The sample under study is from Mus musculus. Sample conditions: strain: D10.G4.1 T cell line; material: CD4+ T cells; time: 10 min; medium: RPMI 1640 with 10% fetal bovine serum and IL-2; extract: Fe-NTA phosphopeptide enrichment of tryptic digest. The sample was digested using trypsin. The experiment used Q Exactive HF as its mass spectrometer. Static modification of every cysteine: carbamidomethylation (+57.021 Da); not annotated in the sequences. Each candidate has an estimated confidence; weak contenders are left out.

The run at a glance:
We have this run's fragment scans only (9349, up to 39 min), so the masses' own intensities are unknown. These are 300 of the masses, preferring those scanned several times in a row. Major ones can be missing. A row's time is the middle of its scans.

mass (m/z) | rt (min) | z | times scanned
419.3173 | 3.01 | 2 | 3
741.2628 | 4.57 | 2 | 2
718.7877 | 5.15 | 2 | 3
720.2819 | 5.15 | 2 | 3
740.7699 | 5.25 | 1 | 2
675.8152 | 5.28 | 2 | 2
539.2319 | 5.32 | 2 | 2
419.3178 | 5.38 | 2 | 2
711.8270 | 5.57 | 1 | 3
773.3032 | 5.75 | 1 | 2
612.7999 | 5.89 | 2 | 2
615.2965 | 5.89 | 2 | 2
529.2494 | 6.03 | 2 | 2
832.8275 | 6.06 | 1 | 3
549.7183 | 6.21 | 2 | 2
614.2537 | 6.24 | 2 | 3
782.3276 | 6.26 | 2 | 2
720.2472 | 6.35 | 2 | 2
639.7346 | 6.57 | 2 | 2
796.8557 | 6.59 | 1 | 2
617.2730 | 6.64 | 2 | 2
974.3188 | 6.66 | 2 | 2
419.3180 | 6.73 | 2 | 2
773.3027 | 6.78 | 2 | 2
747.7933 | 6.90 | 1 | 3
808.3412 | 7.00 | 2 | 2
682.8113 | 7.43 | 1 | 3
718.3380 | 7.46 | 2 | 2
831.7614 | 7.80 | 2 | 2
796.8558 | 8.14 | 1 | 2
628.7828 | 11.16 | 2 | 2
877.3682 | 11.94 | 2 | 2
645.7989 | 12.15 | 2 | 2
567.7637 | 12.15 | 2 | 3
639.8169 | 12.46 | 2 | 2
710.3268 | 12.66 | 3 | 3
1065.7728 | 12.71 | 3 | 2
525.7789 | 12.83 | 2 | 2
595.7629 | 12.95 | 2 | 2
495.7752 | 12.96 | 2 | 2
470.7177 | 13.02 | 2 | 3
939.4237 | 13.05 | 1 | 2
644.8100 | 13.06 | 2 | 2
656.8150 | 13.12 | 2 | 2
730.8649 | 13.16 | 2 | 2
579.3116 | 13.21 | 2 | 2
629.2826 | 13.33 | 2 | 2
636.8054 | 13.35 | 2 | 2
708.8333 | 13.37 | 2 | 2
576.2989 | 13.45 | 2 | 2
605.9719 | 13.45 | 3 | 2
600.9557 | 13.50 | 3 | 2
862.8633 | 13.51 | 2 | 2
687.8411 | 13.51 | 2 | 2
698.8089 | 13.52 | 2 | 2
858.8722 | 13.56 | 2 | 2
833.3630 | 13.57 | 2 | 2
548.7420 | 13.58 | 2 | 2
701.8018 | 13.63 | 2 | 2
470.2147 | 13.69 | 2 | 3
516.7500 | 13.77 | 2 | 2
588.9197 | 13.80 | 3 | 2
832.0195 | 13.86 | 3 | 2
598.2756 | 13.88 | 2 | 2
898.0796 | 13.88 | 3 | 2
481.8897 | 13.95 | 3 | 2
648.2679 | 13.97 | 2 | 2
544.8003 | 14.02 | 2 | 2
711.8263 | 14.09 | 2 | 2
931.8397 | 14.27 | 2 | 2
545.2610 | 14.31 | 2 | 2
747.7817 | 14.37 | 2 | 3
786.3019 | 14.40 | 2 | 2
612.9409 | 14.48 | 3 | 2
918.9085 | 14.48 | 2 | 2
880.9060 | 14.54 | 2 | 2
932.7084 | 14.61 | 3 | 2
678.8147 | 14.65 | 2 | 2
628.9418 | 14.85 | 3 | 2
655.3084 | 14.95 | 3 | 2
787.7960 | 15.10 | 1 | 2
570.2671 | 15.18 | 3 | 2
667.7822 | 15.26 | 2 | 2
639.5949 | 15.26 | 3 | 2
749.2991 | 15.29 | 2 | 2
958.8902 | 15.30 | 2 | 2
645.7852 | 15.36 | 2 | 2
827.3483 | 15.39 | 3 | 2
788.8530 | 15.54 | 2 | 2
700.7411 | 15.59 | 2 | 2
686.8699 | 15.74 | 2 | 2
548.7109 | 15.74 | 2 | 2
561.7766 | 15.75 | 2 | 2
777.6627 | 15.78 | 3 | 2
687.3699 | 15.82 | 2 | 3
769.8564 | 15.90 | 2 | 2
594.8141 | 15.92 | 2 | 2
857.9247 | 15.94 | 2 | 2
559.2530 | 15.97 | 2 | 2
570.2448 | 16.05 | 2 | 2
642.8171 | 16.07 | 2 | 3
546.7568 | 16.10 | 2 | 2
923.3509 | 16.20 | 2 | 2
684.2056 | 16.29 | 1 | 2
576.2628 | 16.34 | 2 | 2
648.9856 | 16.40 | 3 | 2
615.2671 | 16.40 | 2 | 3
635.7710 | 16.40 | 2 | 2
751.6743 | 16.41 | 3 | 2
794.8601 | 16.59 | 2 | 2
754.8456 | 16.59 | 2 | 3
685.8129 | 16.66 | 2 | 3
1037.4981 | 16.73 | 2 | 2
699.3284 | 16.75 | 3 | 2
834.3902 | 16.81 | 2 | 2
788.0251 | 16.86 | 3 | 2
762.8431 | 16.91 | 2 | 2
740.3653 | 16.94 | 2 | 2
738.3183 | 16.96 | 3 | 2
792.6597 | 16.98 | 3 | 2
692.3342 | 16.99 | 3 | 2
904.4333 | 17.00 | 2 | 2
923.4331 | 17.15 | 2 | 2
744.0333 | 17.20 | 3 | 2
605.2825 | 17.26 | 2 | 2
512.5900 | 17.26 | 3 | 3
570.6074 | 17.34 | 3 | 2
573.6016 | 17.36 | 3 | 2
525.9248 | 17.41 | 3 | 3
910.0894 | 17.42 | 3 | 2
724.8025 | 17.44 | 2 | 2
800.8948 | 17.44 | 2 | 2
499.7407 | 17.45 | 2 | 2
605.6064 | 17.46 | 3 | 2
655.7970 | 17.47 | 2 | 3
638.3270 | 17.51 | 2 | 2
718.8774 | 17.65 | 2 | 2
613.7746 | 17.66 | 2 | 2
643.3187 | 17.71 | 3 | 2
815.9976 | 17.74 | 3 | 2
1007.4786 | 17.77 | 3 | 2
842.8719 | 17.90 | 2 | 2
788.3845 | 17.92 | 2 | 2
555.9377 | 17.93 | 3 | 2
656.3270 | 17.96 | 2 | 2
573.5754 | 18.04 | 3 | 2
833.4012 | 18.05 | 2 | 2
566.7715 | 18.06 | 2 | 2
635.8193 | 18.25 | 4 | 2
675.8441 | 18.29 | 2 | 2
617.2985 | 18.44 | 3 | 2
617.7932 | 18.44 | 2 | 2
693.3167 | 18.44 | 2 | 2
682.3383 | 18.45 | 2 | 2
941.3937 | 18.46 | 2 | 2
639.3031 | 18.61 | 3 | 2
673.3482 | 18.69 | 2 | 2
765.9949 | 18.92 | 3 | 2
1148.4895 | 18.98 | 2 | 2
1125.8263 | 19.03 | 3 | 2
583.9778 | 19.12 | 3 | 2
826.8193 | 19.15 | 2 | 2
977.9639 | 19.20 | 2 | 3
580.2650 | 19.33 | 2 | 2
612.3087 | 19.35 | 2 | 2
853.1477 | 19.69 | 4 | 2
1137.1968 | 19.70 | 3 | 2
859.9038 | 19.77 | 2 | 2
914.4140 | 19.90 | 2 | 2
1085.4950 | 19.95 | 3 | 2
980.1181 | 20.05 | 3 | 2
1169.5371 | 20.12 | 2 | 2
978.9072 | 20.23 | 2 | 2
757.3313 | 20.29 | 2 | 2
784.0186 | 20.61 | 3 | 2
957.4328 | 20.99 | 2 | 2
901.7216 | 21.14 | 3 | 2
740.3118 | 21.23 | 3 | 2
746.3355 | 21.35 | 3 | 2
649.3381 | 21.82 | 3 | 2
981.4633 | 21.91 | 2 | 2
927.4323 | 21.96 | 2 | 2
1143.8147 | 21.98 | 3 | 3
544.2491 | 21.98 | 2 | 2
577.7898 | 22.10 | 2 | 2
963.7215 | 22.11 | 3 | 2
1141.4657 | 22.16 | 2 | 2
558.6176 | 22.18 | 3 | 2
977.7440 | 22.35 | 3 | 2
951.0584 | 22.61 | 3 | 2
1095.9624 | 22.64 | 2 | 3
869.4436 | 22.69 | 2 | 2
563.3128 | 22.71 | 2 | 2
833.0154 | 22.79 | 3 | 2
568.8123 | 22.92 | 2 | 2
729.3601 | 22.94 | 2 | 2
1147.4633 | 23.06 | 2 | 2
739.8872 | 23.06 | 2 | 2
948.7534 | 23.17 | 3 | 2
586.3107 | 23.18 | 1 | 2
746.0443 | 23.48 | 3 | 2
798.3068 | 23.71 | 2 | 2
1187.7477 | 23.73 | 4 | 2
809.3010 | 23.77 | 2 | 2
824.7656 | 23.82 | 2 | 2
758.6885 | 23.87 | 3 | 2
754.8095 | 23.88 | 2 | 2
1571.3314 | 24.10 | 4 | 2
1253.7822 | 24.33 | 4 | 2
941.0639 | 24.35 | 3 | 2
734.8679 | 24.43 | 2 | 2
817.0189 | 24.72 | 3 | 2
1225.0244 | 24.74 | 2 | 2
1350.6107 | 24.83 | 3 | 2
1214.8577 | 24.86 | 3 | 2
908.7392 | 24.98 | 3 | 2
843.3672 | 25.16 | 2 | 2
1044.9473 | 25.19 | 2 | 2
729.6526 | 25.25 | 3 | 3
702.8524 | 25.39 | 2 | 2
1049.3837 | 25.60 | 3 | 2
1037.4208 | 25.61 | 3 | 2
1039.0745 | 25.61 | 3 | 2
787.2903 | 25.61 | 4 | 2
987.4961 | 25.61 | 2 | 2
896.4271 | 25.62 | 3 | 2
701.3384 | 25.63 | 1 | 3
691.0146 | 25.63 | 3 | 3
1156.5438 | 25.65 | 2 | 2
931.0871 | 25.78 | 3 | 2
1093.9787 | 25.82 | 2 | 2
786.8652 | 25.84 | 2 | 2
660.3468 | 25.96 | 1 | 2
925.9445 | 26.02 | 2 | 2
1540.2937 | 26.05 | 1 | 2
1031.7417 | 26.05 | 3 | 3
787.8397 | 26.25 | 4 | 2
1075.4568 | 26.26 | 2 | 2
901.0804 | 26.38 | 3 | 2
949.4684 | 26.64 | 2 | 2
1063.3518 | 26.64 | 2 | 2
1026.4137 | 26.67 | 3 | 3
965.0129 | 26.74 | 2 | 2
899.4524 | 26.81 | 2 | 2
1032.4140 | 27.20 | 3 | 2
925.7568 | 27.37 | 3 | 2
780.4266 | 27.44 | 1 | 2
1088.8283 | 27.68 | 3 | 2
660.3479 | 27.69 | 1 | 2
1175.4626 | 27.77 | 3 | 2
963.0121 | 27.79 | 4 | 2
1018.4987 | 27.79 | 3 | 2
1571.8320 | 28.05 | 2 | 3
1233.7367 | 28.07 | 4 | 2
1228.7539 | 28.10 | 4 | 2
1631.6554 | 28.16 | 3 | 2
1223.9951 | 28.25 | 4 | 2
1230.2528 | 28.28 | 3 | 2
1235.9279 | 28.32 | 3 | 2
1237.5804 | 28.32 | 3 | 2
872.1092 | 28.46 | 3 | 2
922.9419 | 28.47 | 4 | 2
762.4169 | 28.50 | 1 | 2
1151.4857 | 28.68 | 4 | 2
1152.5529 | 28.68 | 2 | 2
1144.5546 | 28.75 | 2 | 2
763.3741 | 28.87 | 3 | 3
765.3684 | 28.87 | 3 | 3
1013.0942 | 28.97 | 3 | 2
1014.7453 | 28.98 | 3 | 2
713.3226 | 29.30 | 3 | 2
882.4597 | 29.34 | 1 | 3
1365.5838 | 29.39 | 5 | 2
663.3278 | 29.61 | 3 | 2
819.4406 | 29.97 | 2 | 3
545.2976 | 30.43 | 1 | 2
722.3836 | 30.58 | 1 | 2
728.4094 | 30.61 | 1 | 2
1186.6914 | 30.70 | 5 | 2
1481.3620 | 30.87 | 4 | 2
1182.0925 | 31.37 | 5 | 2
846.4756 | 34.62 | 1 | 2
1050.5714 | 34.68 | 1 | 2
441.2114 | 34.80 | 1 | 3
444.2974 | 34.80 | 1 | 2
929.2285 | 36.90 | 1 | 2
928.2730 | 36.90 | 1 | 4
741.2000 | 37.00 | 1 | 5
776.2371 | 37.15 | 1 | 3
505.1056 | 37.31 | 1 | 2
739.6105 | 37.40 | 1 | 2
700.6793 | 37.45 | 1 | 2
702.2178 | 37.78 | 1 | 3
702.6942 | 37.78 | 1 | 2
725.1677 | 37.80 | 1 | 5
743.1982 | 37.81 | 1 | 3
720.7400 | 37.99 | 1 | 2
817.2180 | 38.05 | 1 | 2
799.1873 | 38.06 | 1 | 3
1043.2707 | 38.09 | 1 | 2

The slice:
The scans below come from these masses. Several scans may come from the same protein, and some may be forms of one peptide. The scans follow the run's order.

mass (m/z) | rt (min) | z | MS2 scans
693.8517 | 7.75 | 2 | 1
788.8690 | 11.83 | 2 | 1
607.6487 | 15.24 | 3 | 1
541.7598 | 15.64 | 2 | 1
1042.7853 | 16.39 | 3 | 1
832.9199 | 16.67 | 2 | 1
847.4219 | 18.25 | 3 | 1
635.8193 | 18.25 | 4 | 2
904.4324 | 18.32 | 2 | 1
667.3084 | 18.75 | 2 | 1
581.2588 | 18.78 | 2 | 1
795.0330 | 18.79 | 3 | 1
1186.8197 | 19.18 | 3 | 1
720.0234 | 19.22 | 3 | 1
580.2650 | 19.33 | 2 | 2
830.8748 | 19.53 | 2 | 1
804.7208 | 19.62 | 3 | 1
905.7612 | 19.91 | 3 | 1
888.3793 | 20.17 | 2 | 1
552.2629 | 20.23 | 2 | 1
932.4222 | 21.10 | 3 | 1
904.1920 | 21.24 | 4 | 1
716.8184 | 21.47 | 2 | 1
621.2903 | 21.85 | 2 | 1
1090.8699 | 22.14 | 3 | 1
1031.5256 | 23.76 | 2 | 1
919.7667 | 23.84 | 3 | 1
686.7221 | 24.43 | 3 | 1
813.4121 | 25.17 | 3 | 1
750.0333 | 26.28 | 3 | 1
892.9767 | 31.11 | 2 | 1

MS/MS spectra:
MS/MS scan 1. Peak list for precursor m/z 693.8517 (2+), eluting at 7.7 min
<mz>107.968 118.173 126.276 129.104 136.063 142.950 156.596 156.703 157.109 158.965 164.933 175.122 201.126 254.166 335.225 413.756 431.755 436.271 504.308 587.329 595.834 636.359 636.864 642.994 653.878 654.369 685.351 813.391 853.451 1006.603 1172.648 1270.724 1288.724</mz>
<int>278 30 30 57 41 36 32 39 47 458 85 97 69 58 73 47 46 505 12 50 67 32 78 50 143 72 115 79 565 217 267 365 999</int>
Peptide candidates:
1) RPVT[+79.9663]PPSQTPAR (90%)
Assignments: y1-H2O 157.109, y1 175.122, b2 254.166, b3-H2O 335.225, b4-H3PO4 436.271, y8 853.451

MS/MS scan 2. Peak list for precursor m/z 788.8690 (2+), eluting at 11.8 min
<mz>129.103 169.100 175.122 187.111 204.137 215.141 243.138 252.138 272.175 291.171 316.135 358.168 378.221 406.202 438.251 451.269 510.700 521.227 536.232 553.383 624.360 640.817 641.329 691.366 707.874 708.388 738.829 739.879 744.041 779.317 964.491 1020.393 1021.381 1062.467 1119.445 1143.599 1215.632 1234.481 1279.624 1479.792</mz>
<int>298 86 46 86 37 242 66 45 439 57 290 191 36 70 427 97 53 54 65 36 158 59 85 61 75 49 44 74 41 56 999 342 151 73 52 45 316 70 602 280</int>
Peptide candidates: no peptide assigned

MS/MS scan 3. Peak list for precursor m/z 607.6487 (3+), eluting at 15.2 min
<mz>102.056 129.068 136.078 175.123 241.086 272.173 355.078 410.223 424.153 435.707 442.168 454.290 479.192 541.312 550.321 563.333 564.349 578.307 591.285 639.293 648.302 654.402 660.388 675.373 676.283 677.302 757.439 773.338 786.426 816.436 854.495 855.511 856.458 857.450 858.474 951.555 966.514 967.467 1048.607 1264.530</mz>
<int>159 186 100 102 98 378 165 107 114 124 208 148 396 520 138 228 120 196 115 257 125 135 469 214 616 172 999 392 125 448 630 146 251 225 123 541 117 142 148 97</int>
Peptide candidates:
1) RSPS[+79.9663]PAPPPPPPPPPPR (60%)
2) RS[+79.9663]PSPAPPPPPPPPPPR (40%)
Same sequence; the site is what is uncertain.
Assignments for the leading candidate: y1 175.123, y2 272.173, b4-H3PO4 410.223, b8++ 435.707, y5 563.333, b6-H3PO4 578.307, y6 660.388, b7-H3PO4 675.373, b6 676.283, y7 757.439, b7 773.338, y8 854.495, y9 951.555, b10-H3PO4 966.514, y10 1048.607

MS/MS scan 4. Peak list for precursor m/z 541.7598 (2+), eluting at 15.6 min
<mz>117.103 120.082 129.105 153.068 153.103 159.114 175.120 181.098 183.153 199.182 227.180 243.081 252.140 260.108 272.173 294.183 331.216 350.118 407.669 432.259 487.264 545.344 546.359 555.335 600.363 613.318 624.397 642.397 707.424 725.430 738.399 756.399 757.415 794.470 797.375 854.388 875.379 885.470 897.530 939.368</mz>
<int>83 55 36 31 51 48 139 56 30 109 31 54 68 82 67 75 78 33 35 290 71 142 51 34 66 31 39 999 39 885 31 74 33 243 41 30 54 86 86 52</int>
Peptide candidates:
1) VCT[+79.9663]PLTGVR (99%)
Assignments: y1 175.120, b2 260.108, y4 432.259, y5 545.344, y6 642.397, y7-H3PO4 725.430, y8-H3PO4 885.470

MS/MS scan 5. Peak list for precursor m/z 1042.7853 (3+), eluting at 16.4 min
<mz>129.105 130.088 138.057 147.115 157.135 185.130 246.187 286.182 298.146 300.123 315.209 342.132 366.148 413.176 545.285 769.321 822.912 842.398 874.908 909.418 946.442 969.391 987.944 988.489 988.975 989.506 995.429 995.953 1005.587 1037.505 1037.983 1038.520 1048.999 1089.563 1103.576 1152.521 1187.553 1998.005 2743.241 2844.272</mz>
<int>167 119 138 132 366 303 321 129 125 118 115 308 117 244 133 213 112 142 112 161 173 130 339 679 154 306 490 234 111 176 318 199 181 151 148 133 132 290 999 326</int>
Peptide candidates:
1) ALTPDS[+79.9663]ASSGANPESQEDAETPAKEDSDVK (35%)
2) ALT[+79.9663]PDSASSGANPESQEDAETPAKEDSDVK (30%)
3) ALTPDSAS[+79.9663]SGANPESQEDAETPAKEDSDVK (20%)
Same sequence; the site is what is uncertain.
Assignments for the leading candidate: y1-H2O 129.105, y1-NH3 130.088, y1 147.115, a2 157.135, b2 185.130, y2 246.187, b3 286.182, y10++ 545.285, y16++ 874.908, y18++ 987.944, y9 988.489, y10 1089.563, y22++ 1152.521, y23-NH3++ 1187.553, y27-H3PO4 2743.241, y28-H3PO4 2844.272

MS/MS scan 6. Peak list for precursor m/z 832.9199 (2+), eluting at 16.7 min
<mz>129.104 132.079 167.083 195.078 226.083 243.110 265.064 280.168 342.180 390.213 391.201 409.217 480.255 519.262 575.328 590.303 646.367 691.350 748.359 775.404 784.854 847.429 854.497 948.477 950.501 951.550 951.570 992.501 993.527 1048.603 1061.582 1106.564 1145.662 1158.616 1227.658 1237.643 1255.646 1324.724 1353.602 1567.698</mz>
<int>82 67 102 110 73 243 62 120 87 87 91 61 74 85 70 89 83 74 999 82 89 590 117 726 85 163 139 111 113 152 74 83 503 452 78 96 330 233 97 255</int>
Peptide candidates:
1) S[+79.9663]PSPAPPPPPPPPPPR (85%)
Assignments: b2-H3PO4 167.083, b6-H3PO4 519.262, y8 854.497, y9 951.550, y10 1048.603, y11 1145.662

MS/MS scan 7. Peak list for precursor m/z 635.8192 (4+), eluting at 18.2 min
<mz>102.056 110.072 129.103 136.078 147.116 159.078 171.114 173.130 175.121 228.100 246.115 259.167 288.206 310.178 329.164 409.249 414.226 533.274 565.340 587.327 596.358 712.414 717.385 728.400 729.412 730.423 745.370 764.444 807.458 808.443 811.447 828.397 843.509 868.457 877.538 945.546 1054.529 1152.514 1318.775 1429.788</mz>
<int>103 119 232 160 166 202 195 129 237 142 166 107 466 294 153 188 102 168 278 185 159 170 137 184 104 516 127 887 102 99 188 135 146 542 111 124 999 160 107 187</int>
Peptide candidates:
1) KS[+79.9663]PTM[+15.9949]EQAVQTASAHLPAPAPVGR (35%)
2) KSPTM[+15.9949]EQAVQTAS[+79.9663]AHLPAPAPVGR (10%)
3) KSPTM[+15.9949]EQAVQT[+79.9663]ASAHLPAPAPVGR (10%)
Same sequence; the site is what is uncertain.
Assignments for the leading candidate: Imm-E 102.056, Imm-H 110.072, y1 175.121, y6 596.358, y15-NH3++ 728.400, y8 764.444, y9 877.538

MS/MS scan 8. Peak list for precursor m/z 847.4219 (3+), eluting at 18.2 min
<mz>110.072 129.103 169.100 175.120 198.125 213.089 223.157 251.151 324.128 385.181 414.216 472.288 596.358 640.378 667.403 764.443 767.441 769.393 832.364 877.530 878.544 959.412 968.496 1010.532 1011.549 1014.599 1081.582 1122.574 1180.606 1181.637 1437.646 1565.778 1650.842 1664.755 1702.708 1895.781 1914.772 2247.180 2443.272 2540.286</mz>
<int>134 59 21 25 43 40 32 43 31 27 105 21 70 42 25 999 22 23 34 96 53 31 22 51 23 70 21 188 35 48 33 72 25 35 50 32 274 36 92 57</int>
Peptide candidates:
1) KS[+79.9663]PTM[+15.9949]EQAVQTASAHLPAPAPVGR (70%)
2) KSPTM[+15.9949]EQAVQTAS[+79.9663]AHLPAPAPVGR (10%)
3) KSPTM[+15.9949]EQAVQT[+79.9663]ASAHLPAPAPVGR (5%)
Same sequence; the site is what is uncertain.
Assignments for the leading candidate: Imm-H 110.072, int PA 169.100, y1 175.120, b2-H3PO4 198.125, int HL-CO 223.157, int HL 251.151, y6 596.358, y7 667.403, y8 764.443, b15++ 832.364, y9 877.530, y10 1014.599

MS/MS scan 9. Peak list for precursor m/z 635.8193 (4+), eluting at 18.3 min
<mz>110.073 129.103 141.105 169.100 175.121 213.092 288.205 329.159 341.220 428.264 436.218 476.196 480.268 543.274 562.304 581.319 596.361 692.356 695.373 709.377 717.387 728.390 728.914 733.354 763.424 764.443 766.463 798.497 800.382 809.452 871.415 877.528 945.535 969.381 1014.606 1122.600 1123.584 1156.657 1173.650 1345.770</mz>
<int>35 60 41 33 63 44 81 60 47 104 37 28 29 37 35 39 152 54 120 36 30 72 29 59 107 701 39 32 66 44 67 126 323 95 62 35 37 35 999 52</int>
Peptide candidates:
1) KS[+79.9663]PTM[+15.9949]EQAVQTASAHLPAPAPVGR (85%)
Assignments: Imm-H 110.073, y1 175.121, y4 428.264, b4-H2O 476.196, y6 596.361, y15-NH3++ 728.390, y8 764.443, b8-H3PO4 871.415, y9 877.528, b8 969.381, y10 1014.606

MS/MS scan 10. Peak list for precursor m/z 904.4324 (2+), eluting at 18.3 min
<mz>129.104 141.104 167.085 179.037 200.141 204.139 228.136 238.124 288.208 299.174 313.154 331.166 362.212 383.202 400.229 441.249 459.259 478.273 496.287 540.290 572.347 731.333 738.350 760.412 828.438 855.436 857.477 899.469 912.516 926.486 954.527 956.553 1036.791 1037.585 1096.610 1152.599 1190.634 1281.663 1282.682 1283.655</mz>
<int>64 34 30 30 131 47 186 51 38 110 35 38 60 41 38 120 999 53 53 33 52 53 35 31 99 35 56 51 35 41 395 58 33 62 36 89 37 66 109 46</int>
Peptide candidates:
1) NLATSADT[+79.9663]PPSTIPGTGK (80%)
2) NLATS[+79.9663]ADTPPSTIPGTGK (5%)
Same sequence; the site is what is uncertain.
Assignments for the leading candidate: y1-H2O 129.104, a2 200.141, y2 204.139, b2 228.136, b3 299.174, int PGTG 313.154, y4 362.212, b4-NH3 383.202, b4 400.229, y5-H2O 441.249, y5 459.259, b6-H2O 540.290, y6 572.347, y8 760.412, precursor-H3PO4++ 855.436, y9 857.477, y10 954.527, y11-H3PO4 1037.585, y12-H3PO4 1152.599

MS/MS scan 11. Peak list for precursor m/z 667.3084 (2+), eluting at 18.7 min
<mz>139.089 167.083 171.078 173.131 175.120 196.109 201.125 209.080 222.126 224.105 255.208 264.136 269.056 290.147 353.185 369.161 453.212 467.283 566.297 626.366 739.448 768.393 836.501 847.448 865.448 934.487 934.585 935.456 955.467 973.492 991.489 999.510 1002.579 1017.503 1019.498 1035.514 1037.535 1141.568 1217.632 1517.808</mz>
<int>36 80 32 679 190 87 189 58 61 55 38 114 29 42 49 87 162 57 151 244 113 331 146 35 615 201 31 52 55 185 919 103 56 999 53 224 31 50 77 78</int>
Peptide candidates:
1) SITS[+79.9663]PTTLYDR (50%)
2) SIT[+79.9663]SPTTLYDR (45%)
Same sequence; the site is what is uncertain.
Assignments for the leading candidate: a2 173.131, y1 175.120, b2 201.125, y2 290.147, y3 453.212, y4 566.297, y6 768.393, y7 865.448, y9-H3PO4 1035.514

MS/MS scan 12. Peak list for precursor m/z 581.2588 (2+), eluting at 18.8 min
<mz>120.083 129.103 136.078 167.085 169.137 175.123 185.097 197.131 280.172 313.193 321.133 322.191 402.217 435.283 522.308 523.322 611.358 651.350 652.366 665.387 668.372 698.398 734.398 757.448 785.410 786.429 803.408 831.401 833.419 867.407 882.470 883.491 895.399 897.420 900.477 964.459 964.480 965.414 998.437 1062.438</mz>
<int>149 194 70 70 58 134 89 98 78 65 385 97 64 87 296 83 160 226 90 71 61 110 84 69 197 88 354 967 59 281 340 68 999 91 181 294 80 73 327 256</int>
Peptide candidates:
1) VPS[+79.9663]M[+15.9949]ESLFR (99%)
Assignments: Imm-F 120.083, a2 169.137, y1 175.123, b2 197.131, y2 322.191, y4 522.308, y5 651.350, y7-H3PO4 867.407, y8-H3PO4 964.459, y8-CH4SO 998.437, y8 1062.438

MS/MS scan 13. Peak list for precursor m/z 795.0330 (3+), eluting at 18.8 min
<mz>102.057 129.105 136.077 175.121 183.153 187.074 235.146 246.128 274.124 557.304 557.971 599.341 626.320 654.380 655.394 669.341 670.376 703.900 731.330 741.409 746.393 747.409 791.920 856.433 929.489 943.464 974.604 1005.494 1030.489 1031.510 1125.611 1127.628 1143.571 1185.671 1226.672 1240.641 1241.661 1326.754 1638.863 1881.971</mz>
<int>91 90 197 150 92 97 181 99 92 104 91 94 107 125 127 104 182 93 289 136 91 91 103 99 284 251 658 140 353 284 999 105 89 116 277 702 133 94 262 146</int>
Peptide candidates:
1) YVQENS[+79.9663]PCVTPVSTAAHSLSR (90%)
Assignments: Imm-E 102.057, Imm-Y 136.077, y1 175.121, a2 235.146, y6 670.376, y7 741.409, y15++ 791.920, y9 929.489, y11 1125.611, y12 1226.672

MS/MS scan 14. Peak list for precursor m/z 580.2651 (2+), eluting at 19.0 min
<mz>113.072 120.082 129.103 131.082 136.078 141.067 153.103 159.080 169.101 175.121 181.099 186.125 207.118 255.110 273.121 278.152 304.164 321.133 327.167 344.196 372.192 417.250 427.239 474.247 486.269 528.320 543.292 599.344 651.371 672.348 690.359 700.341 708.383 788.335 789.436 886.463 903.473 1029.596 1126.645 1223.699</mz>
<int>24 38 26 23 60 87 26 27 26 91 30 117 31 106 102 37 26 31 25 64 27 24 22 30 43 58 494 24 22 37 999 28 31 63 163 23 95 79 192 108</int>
Peptide candidates:
1) GTNVFGS[+79.9663]LER (99%)
Assignments: Imm-F 120.082, a2 131.082, b2-H2O 141.067, b2 159.080, y1 175.121, b3-H2O 255.110, b3 273.121, y2 304.164, a4 344.196, b4 372.192, y3 417.250, y4-H3PO4 486.269, y5-H3PO4 543.292, y6-H3PO4 690.359, y6 788.335, y7-H3PO4 789.436, y8-H3PO4 903.473

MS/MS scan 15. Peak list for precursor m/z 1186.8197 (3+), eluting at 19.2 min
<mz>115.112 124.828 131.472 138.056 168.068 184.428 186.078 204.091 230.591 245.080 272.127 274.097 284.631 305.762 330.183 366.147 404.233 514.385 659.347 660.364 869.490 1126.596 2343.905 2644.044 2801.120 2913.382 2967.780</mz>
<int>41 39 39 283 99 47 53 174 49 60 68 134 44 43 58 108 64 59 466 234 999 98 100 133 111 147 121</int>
Peptide candidates:
1) S[+79.9663]QSELDDQHDYDSVASDEDTDQEPLPSAGATR (20%)
2) SQS[+79.9663]ELDDQHDYDSVASDEDTDQEPLPSAGATR (15%)
3) SQSELDDQHDYDS[+79.9663]VASDEDTDQEPLPSAGATR (10%)
4) SQSELDDQHDYDSVAS[+79.9663]DEDTDQEPLPSAGATR (5%)
Same sequence; the site is what is uncertain.
Assignments for the leading candidate: int DE 245.080, y7++ 330.183, y4 404.233, y7 659.347, y9 869.490, y11 1126.596

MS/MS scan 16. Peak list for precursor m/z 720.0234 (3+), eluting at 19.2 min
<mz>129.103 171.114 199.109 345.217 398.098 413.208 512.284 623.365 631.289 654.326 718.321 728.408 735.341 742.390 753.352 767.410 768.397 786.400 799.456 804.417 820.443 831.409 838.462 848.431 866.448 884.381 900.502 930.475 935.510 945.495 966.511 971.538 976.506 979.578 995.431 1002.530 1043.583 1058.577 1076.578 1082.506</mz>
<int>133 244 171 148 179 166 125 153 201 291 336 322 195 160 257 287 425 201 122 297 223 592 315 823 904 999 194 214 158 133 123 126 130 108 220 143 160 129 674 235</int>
Peptide candidates:
1) ALEQSHSLPLPTPSSTS[+79.9663]PTK (60%)
2) ALEQSHSLPLPTPSS[+79.9663]TSPTK (10%)
3) ALEQSHSLPLPTPSST[+79.9663]SPTK (5%)
4) ALEQSHSLPLPTPS[+79.9663]STSPTK (5%)
Same sequence; the site is what is uncertain.
Assignments for the leading candidate: y1-H2O 129.103, int PT-CO 171.114, int PT 199.109, y3 345.217, b7-H2O 735.341, b7 753.352, y8-H3PO4 786.400, b8-H2O 848.431, b8 866.448, y8 884.381, b9-H2O 945.495, b10-H2O 1058.577, b10 1076.578

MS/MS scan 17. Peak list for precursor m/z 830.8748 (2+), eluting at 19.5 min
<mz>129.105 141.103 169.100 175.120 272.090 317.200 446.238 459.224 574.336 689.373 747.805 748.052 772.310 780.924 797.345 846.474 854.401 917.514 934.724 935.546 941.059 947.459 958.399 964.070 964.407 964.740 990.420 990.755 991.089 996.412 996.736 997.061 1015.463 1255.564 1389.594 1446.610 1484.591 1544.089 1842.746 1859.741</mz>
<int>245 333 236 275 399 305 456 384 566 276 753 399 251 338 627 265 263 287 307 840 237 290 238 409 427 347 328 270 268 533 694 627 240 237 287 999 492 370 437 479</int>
Peptide candidates:
1) DSSVQEATS[+79.9663]TSDILK (20%)
2) DSSVQEATSTS[+79.9663]DILK (15%)
3) DSSVQEAT[+79.9663]STSDILK (15%)
4) DSSVQEATST[+79.9663]SDILK (5%)
Same sequence; the site is what is uncertain.
Assignments for the leading candidate: b3-H2O 272.090, y8-H3PO4 846.474, y9 1015.463, y11-NH3 1255.564

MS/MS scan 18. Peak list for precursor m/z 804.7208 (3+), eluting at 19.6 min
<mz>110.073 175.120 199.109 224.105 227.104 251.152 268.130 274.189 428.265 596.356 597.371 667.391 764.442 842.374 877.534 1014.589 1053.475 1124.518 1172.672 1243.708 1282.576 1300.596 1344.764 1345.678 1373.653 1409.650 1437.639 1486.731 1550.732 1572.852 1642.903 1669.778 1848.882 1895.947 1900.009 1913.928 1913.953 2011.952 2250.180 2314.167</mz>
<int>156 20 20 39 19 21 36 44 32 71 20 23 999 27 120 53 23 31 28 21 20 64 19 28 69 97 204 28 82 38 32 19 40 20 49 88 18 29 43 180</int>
Compared with scan 9, this peptide measures about 128.11 Da lighter. Shared peaks include that scan's y1, y4, y6, y8, y9 and y10.
Peptide candidates:
1) S[+79.9663]PTM[+15.9949]EQAVQTASAHLPAPAPVGR (90%)
2) SPT[+79.9663]M[+15.9949]EQAVQTASAHLPAPAPVGR (5%)
Same sequence; the site is what is uncertain.
Assignments for the leading candidate: Imm-H 110.073, y1 175.120, int PT 199.109, int HL 251.152, b3-H3PO4 268.130, y4 428.265, y6 596.356, y7 667.391, y8 764.442, b8-H3PO4 842.374, y9 877.534, y10 1014.589, y12 1172.672, y13 1243.708, b13-H3PO4 1300.596, y14 1344.764, b14-H3PO4 1437.639, b15-H3PO4 1550.732, y17 1642.903, y19 1900.009

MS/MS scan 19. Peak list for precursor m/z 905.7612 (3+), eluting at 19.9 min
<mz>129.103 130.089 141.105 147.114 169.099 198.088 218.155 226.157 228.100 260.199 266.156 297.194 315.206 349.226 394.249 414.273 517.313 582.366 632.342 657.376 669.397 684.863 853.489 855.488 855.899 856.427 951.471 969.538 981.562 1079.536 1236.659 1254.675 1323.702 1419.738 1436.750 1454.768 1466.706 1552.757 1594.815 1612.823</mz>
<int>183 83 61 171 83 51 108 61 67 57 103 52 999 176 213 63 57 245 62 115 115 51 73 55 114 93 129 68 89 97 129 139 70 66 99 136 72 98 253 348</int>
Peptide candidates:
1) KPPAPPS[+79.9663]PVQSQS[+79.9663]PSTNWSPAVPAK (75%)
2) KPPAPPS[+79.9663]PVQS[+79.9663]QSPSTNWSPAVPAK (5%)
3) KPPAPPS[+79.9663]PVQSQSPS[+79.9663]TNWSPAVPAK (5%)
Same sequence; the site is what is uncertain.
Assignments for the leading candidate: y1-H2O 129.103, y1-NH3 130.089, int PA-CO 141.105, y1 147.114, int PA 169.099, y2 218.155, b2 226.157, y3-H2O 297.194, y3 315.206, b4 394.249, y4 414.273, y6 582.366, b7-H3PO4 657.376, y7 669.397, y8 855.488, b9 951.471, b10-H3PO4 981.562, b10 1079.536, y12-H2O 1236.659

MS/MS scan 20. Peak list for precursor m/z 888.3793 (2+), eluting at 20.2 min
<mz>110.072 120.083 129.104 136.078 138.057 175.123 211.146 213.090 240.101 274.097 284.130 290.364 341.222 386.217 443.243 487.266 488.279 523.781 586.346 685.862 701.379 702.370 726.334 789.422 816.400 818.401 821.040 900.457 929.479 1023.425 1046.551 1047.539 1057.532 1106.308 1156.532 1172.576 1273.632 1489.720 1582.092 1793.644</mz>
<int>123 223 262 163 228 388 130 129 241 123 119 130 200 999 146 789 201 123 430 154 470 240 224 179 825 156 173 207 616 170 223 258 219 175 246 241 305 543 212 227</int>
Peptide candidates:
1) TSS[+79.9663]FTDQLDDVTPNR (50%)
2) TS[+79.9663]SFTDQLDDVTPNR (30%)
3) T[+79.9663]SSFTDQLDDVTPNR (10%)
Same sequence; the site is what is uncertain.
Assignments for the leading candidate: Imm-F 120.083, y1 175.123, y3 386.217, y4 487.266, y5 586.346, y7 816.400, y8 929.479, y9 1057.532, y10 1172.576, y11 1273.632, y13-H3PO4 1489.720

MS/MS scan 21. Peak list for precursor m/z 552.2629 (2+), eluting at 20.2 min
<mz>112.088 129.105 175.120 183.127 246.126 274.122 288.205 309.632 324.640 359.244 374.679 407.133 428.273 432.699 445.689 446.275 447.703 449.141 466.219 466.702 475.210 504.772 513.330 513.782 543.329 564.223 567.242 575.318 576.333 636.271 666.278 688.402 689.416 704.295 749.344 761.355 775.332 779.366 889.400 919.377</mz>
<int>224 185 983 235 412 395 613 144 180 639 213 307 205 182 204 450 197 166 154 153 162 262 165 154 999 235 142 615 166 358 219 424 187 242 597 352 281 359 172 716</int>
Peptide candidates:
1) TS[+79.9663]FLEGTLR (60%)
2) T[+79.9663]SFLEGTLR (40%)
Same sequence; the site is what is uncertain.
Assignments for the leading candidate: Imm-R-NH3 112.088, y1 175.120, y2 288.205, y4 446.275, y5 575.318, y6 688.402

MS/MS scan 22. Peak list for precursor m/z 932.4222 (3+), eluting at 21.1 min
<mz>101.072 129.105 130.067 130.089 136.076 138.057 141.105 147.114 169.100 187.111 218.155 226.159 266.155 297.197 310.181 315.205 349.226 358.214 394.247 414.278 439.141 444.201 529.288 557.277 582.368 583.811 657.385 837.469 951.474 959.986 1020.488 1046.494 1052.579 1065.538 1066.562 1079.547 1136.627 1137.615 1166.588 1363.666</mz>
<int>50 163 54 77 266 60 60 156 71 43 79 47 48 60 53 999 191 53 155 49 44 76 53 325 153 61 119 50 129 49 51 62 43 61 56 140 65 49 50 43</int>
Peptide candidates:
1) KPPAPPS[+79.9663]PVQSQS[+79.9663]PSTNWS[+79.9663]PAVPAK (75%)
2) KPPAPPS[+79.9663]PVQSQSPS[+79.9663]TNWS[+79.9663]PAVPAK (5%)
3) KPPAPPS[+79.9663]PVQS[+79.9663]QSPSTNWS[+79.9663]PAVPAK (5%)
Same sequence; the site is what is uncertain.
Assignments for the leading candidate: Imm-Q 101.072, y1-H2O 129.105, y1-NH3 130.089, int PA-CO 141.105, y1 147.114, int PA 169.100, y2 218.155, b2 226.159, int PPA 266.155, y3-H2O 297.197, y3 315.205, b4 394.247, y4 414.278, y6 582.368, b7-H3PO4 657.385, y8-H3PO4 837.469, b9 951.474, y10-H3PO4 1052.579, b10 1079.547, b11 1166.588, b13-H3PO4 1363.666

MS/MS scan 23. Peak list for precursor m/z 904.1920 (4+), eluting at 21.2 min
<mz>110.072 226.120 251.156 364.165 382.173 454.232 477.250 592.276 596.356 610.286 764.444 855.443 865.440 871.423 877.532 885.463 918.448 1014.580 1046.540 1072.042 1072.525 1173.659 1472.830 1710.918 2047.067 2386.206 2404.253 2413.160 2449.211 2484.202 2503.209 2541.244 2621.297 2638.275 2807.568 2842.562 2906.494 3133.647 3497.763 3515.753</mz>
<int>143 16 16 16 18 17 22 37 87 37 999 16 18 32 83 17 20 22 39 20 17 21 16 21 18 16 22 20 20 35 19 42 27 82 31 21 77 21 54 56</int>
Peptide candidates:
1) SS[+79.9663]PQLDPLRKS[+79.9663]PTM[+15.9949]EQAVQTASAHLPAPAPVGR (15%)
2) SS[+79.9663]PQLDPLRKSPTM[+15.9949]EQAVQTAS[+79.9663]AHLPAPAPVGR (15%)
3) S[+79.9663]SPQLDPLRKS[+79.9663]PTM[+15.9949]EQAVQTASAHLPAPAPVGR (10%)
4) S[+79.9663]SPQLDPLRKSPTM[+15.9949]EQAVQTAS[+79.9663]AHLPAPAPVGR (10%)
Same sequence; the site is what is uncertain.
Assignments for the leading candidate: Imm-H 110.072, int PQ 226.120, b4-H3PO4 382.173, int PQLD 454.232, y6 596.356, b6-H3PO4 610.286, y8 764.444, y9 877.532, y10 1014.580, y20 2047.067, y27 2906.494

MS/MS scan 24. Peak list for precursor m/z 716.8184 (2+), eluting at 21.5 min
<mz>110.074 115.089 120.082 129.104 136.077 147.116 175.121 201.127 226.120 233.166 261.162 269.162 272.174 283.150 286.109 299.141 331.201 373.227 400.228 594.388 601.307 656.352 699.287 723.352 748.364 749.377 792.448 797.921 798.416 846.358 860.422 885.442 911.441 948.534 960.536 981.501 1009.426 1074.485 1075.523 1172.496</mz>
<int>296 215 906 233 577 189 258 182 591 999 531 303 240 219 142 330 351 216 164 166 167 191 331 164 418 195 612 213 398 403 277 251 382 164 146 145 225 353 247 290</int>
Peptide candidates:
1) IFYYFSNS[+79.9663]PSK (45%)
2) IFYYFS[+79.9663]NSPSK (40%)
Same sequence; the site is what is uncertain.
Assignments for the leading candidate: Imm-F 120.082, y1-H2O 129.104, Imm-Y 136.077, y1 147.116, a2 233.166, b2 261.162, y3 331.201, y7-H3PO4 748.364, y8-H3PO4 911.441, y9-H3PO4 1074.485

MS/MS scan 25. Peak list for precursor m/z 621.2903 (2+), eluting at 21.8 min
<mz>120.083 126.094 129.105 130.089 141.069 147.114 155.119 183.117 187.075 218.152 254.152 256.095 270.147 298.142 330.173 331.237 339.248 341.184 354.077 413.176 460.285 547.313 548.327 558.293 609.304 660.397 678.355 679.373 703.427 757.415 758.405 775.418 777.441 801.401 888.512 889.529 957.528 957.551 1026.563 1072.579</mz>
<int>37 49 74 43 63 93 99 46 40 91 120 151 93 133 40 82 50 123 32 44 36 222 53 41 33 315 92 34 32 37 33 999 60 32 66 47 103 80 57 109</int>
Peptide candidates:
1) ADS[+79.9663]LDLSELAK (99%)
Assignments: y1-H2O 129.105, y1-NH3 130.089, y1 147.114, b2 187.075, y2 218.152, b3-H3PO4 256.095, y3 331.237, b3 354.077, y4 460.285, y5 547.313, y6 660.397, y7-H2O 757.415, y7-NH3 758.405, y7 775.418, y8 888.512, y9-H3PO4 957.528

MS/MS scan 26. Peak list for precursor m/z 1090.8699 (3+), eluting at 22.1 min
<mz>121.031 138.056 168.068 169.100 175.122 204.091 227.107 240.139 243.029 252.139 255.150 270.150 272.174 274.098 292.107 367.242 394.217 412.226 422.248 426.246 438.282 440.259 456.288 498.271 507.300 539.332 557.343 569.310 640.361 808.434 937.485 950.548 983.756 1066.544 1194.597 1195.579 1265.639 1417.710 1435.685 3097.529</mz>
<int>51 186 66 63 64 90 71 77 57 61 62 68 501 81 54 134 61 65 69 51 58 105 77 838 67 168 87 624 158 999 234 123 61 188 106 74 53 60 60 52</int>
Peptide candidates:
1) AVTIATPAT[+79.9663]AAPAAVSAATTTSAQEEPAAAPEPR (30%)
2) AVTIATPATAAPAAVSAATTTS[+79.9663]AQEEPAAAPEPR (30%)
3) AVTIATPATAAPAAVSAATTT[+79.9663]SAQEEPAAAPEPR (10%)
4) AVTIAT[+79.9663]PATAAPAAVSAATTTSAQEEPAAAPEPR (10%)
Same sequence; the site is what is uncertain.
Assignments for the leading candidate: int PA 169.100, y1 175.122, int EP 227.107, int AAP 240.139, int ATP-H2O 252.139, y2-NH3 255.150, int ATP 270.150, y2 272.174, b4-H2O 367.242, b5-H2O 438.282, b5 456.288, y4 498.271, b6-H2O 539.332, b6 557.343, y5 569.310, y8 808.434, y9 937.485, b11-H3PO4 950.548, y10 1066.544, y11 1194.597, y12 1265.639, y14-H2O 1435.685

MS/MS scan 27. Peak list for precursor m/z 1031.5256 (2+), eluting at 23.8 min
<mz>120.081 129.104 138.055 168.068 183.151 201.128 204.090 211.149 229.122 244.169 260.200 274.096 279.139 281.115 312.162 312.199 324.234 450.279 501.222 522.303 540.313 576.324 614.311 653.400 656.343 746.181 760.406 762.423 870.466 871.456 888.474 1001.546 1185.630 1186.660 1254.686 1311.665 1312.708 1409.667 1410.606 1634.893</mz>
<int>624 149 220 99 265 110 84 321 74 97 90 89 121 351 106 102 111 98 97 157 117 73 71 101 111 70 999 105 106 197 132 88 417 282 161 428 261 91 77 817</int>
Peptide candidates:
1) EVTPLIGS[+79.9663]PSIQPSCGVIK (99%)
Assignments: y1-H2O 129.104, a2 201.128, b2 229.122, y2 260.200, b3-H2O 312.162, int PLI 324.234, int PSCGV 501.222, b5-H2O 522.303, b5 540.313, y5 576.324, b6 653.400, y13-H3PO4++ 656.343, y7 760.406, y8-H2O 870.466, y8-NH3 871.456, y8 888.474, y9 1001.546, y11 1185.630, y12-H3PO4 1254.686, y13-H3PO4 1311.665, y13 1409.667, y16-H3PO4 1634.893

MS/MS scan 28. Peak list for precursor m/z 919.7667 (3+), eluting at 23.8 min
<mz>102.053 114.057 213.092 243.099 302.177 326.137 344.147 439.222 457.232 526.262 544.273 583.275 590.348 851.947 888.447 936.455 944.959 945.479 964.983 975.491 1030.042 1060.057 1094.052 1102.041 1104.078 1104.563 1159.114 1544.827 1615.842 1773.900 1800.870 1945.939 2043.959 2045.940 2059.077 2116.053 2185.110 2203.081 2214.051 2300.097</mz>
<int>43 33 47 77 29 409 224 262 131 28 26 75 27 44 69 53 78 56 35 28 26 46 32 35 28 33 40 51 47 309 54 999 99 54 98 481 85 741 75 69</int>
Peptide candidates:
1) [+42.0106]-AETLSGLGDASAAGAAAVSSAAS[+79.9663]ETGTRR (30%)
2) [+42.0106]-AETLSGLGDASAAGAAAVSS[+79.9663]AASETGTRR (20%)
3) [+42.0106]-AETLSGLGDASAAGAAAVS[+79.9663]SAASETGTRR (20%)
4) [+42.0106]-AETLSGLGDASAAGAAAVSSAASETGT[+79.9663]RR (5%)
Same sequence; the site is what is uncertain.
Assignments for the leading candidate: b1 114.057, b2 243.099, b3-H2O 326.137, b3 344.147, b4-H2O 439.222, b4 457.232, b5-H2O 526.262, b5 544.273, b6-H2O 583.275, y5 590.348, y19-H3PO4++ 851.947, y20++ 936.455, y21-H3PO4++ 944.959, y25-H3PO4++ 1102.041, y11-H3PO4 1104.563, y18-H3PO4 1615.842, y20-H3PO4 1773.900, b21 1800.870, y22-H3PO4 1945.939, y24-H3PO4 2116.053, y25-H3PO4 2203.081, y24 2214.051

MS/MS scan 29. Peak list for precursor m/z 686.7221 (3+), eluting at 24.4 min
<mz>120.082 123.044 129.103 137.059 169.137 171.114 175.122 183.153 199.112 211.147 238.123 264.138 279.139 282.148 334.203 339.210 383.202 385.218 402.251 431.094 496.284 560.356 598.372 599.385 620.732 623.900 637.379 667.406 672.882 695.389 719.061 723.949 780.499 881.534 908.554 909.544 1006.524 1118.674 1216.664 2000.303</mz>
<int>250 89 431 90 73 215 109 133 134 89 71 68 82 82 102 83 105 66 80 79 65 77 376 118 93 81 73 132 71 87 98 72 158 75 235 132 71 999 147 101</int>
Peptide candidates:
1) TPTTLSIKPLGAIS[+79.9663]PVLNR (99%)
Assignments: a2 171.114, y1 175.122, int PL-CO 183.153, b2 199.112, int PL 211.147, b3-H2O 282.148, y6-H3PO4++ 334.203, int PLGA 339.210, b4-H2O 383.202, y3-NH3 385.218, y3 402.251, b5-H2O 496.284, y5 598.372, y12-H3PO4++ 623.900, y6-H3PO4 667.406, y12++ 672.882, y14-H3PO4++ 723.949, y15-H3PO4++ 780.499, y17-H3PO4++ 881.534, y9-H3PO4 908.554, y9 1006.524, y11-H3PO4 1118.674, y11 1216.664

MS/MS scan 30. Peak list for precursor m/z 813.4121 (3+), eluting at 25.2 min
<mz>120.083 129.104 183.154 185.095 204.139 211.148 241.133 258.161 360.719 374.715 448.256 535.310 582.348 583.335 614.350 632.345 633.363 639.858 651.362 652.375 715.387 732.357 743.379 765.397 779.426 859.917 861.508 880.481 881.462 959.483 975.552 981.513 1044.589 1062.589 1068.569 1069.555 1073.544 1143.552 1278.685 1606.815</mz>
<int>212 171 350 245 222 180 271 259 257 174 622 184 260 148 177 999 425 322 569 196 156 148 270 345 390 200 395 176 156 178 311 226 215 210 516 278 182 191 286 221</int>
Peptide candidates:
1) TRPGAVS[+79.9663]PLNSPLSTTFPSPFGK (90%)
Assignments: Imm-F 120.083, y1-H2O 129.104, y2 204.139, b2-NH3 241.133, b2 258.161, b8-H3PO4++ 374.715, y4 448.256, b6 582.348, y6 632.345, b7-H3PO4 651.362, y7 779.426, b9-H3PO4 861.508, b9 959.483, b10-H3PO4 975.552, y9 981.513, b11-H3PO4 1062.589, y12 1278.685

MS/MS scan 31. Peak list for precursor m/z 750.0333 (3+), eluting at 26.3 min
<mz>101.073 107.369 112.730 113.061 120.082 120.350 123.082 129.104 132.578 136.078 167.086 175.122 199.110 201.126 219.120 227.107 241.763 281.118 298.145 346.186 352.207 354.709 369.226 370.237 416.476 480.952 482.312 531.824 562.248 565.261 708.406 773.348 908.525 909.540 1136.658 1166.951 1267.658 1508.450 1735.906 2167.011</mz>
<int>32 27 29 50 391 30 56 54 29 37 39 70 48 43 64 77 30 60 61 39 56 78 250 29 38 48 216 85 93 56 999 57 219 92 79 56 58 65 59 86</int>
Peptide candidates:
1) M[+15.9949]VVS[+79.9663]M[+15.9949]PNLQDISLPELPPR (90%)
Assignments: Imm-Q 101.073, y1 175.122, int IS 201.126, a2 219.120, b3 346.186, y3-NH3 352.207, y6++ 354.709, y3 369.226, y4 482.312, b5-H3PO4 562.248, y6 708.406, b7-H3PO4 773.348, y8 908.525, y10 1136.658, y15 1735.906

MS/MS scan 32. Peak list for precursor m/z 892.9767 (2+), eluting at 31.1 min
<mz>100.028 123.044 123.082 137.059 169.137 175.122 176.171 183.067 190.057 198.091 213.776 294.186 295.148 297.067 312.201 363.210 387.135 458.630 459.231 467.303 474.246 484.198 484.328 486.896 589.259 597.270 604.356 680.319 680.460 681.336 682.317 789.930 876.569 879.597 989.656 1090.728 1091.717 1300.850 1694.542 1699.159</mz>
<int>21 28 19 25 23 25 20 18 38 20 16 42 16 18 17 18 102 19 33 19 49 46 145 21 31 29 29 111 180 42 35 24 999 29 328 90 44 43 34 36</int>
Peptide candidates:
1) [+42.0106]-M[+15.9949]QS[+79.9663]PLTIPVPVPVLR (90%)
Assignments: y1 175.122, b1 190.057, b3-H3PO4 387.135, y4-NH3 467.303, b4-H3PO4 484.198, y4 484.328, b5-H3PO4 597.270, y6 680.460, y14-NH3++ 789.930, y8 876.569, y9 989.656, y10 1090.728, y12 1300.850

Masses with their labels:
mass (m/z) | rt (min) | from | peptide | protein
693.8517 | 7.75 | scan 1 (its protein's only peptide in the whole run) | RPVT[+79.9663]PPSQTPAR | Tssc4 (rests on one peptide)
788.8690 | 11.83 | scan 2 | unlabelled | -
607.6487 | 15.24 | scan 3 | RSPS[+79.9663]PAPPPPPPPPPPR (site uncertain) | Srrm1
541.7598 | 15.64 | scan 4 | VCT[+79.9663]PLTGVR | Rbl2
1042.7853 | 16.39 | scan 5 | ALTPDS[+79.9663]ASSGANPESQEDAETPAKEDSDVK (site uncertain) | Plekho2
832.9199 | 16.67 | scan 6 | S[+79.9663]PSPAPPPPPPPPPPR | Srrm1
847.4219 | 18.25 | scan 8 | KS[+79.9663]PTM[+15.9949]EQAVQTASAHLPAPAPVGR (site uncertain) | Lsm14a
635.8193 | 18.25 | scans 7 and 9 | KS[+79.9663]PTM[+15.9949]EQAVQTASAHLPAPAPVGR | Lsm14a
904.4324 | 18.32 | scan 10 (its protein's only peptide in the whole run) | NLATSADT[+79.9663]PPSTIPGTGK (site uncertain) | Smg1 (rests on one peptide)
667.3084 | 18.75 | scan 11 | SITS[+79.9663]PTTLYDR (site uncertain) | Rbl2
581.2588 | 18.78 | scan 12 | VPS[+79.9663]M[+15.9949]ESLFR | Golga4
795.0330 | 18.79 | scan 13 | YVQENS[+79.9663]PCVTPVSTAAHSLSR | Rbl2
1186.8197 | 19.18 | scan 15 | S[+79.9663]QSELDDQHDYDSVASDEDTDQEPLPSAGATR (only a guess) | Git1, if the peptide is right
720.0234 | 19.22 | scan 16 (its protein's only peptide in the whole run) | ALEQSHSLPLPTPSSTS[+79.9663]PTK (site uncertain) | Mcf2l (rests on one peptide)
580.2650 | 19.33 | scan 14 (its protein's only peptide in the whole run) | GTNVFGS[+79.9663]LER | Melk (rests on one peptide)
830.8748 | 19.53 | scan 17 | DSSVQEATS[+79.9663]TSDILK (only a guess) | Srrm1, if the peptide is right
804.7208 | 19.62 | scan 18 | S[+79.9663]PTM[+15.9949]EQAVQTASAHLPAPAPVGR (site uncertain) | Lsm14a
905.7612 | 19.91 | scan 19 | KPPAPPS[+79.9663]PVQSQS[+79.9663]PSTNWSPAVPAK (site uncertain) | Srrm1
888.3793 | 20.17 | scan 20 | TSS[+79.9663]FTDQLDDVTPNR (site uncertain) | Golga4
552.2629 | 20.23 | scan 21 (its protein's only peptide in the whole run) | TS[+79.9663]FLEGTLR (site uncertain) | Myo10 (rests on one peptide)
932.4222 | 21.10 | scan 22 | KPPAPPS[+79.9663]PVQSQS[+79.9663]PSTNWS[+79.9663]PAVPAK (site uncertain) | Srrm1
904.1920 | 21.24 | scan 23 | SS[+79.9663]PQLDPLRKS[+79.9663]PTM[+15.9949]EQAVQTASAHLPAPAPVGR (only a guess) | Lsm14a, if the peptide is right
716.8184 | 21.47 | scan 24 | IFYYFSNS[+79.9663]PSK (site uncertain) | Rbl2
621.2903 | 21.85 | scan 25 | ADS[+79.9663]LDLSELAK | Git1
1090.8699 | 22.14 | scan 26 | AVTIATPAT[+79.9663]AAPAAVSAATTTSAQEEPAAAPEPR (only a guess) | Srrm1, if the peptide is right
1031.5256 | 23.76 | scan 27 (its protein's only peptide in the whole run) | EVTPLIGS[+79.9663]PSIQPSCGVIK | Pstpip1 (rests on one peptide)
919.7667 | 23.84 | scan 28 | [+42.0106]-AETLSGLGDASAAGAAAVSSAAS[+79.9663]ETGTRR (only a guess) | Safb, if the peptide is right
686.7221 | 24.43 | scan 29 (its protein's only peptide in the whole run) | TPTTLSIKPLGAIS[+79.9663]PVLNR | Pdzd8 (rests on one peptide)
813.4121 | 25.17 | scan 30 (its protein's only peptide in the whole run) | TRPGAVS[+79.9663]PLNSPLSTTFPSPFGK | Trio (rests on one peptide)
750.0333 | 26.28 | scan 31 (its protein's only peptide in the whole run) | M[+15.9949]VVS[+79.9663]M[+15.9949]PNLQDISLPELPPR | Dennd3 (rests on one peptide)
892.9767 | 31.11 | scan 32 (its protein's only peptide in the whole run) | [+42.0106]-M[+15.9949]QS[+79.9663]PLTIPVPVPVLR | Gemin7 (rests on one peptide)

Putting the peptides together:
- Scans 3, 6, 19 and 22: 3 peptides of Serine/arginine repetitive matrix protein 1 (Srrm1, Q52KI8). These scans cover residues 571-587 and 804-828 of its 946 residues. Scans 17 and 26 may belong here too.
- Scans 4, 11, 13 and 24: 4 peptides of Retinoblastoma-like protein 2 (Rbl2, Q64700). These scans cover residues 396-425, 656-666 and 1069-1079 of its 1135 residues.
- Scans 8, 9 and 18: 2 peptides of Protein LSM14 homolog A (Lsm14a, Q8K2F8). These scans cover residues 191-214 of its 462 residues. Scans 7 and 23 may belong here too.
- Scans 12 and 20: 2 peptides of Golgin subfamily A member 4 (Golga4, Q91VW5). These scans cover residues 39-53 and 91-99 of its 2238 residues.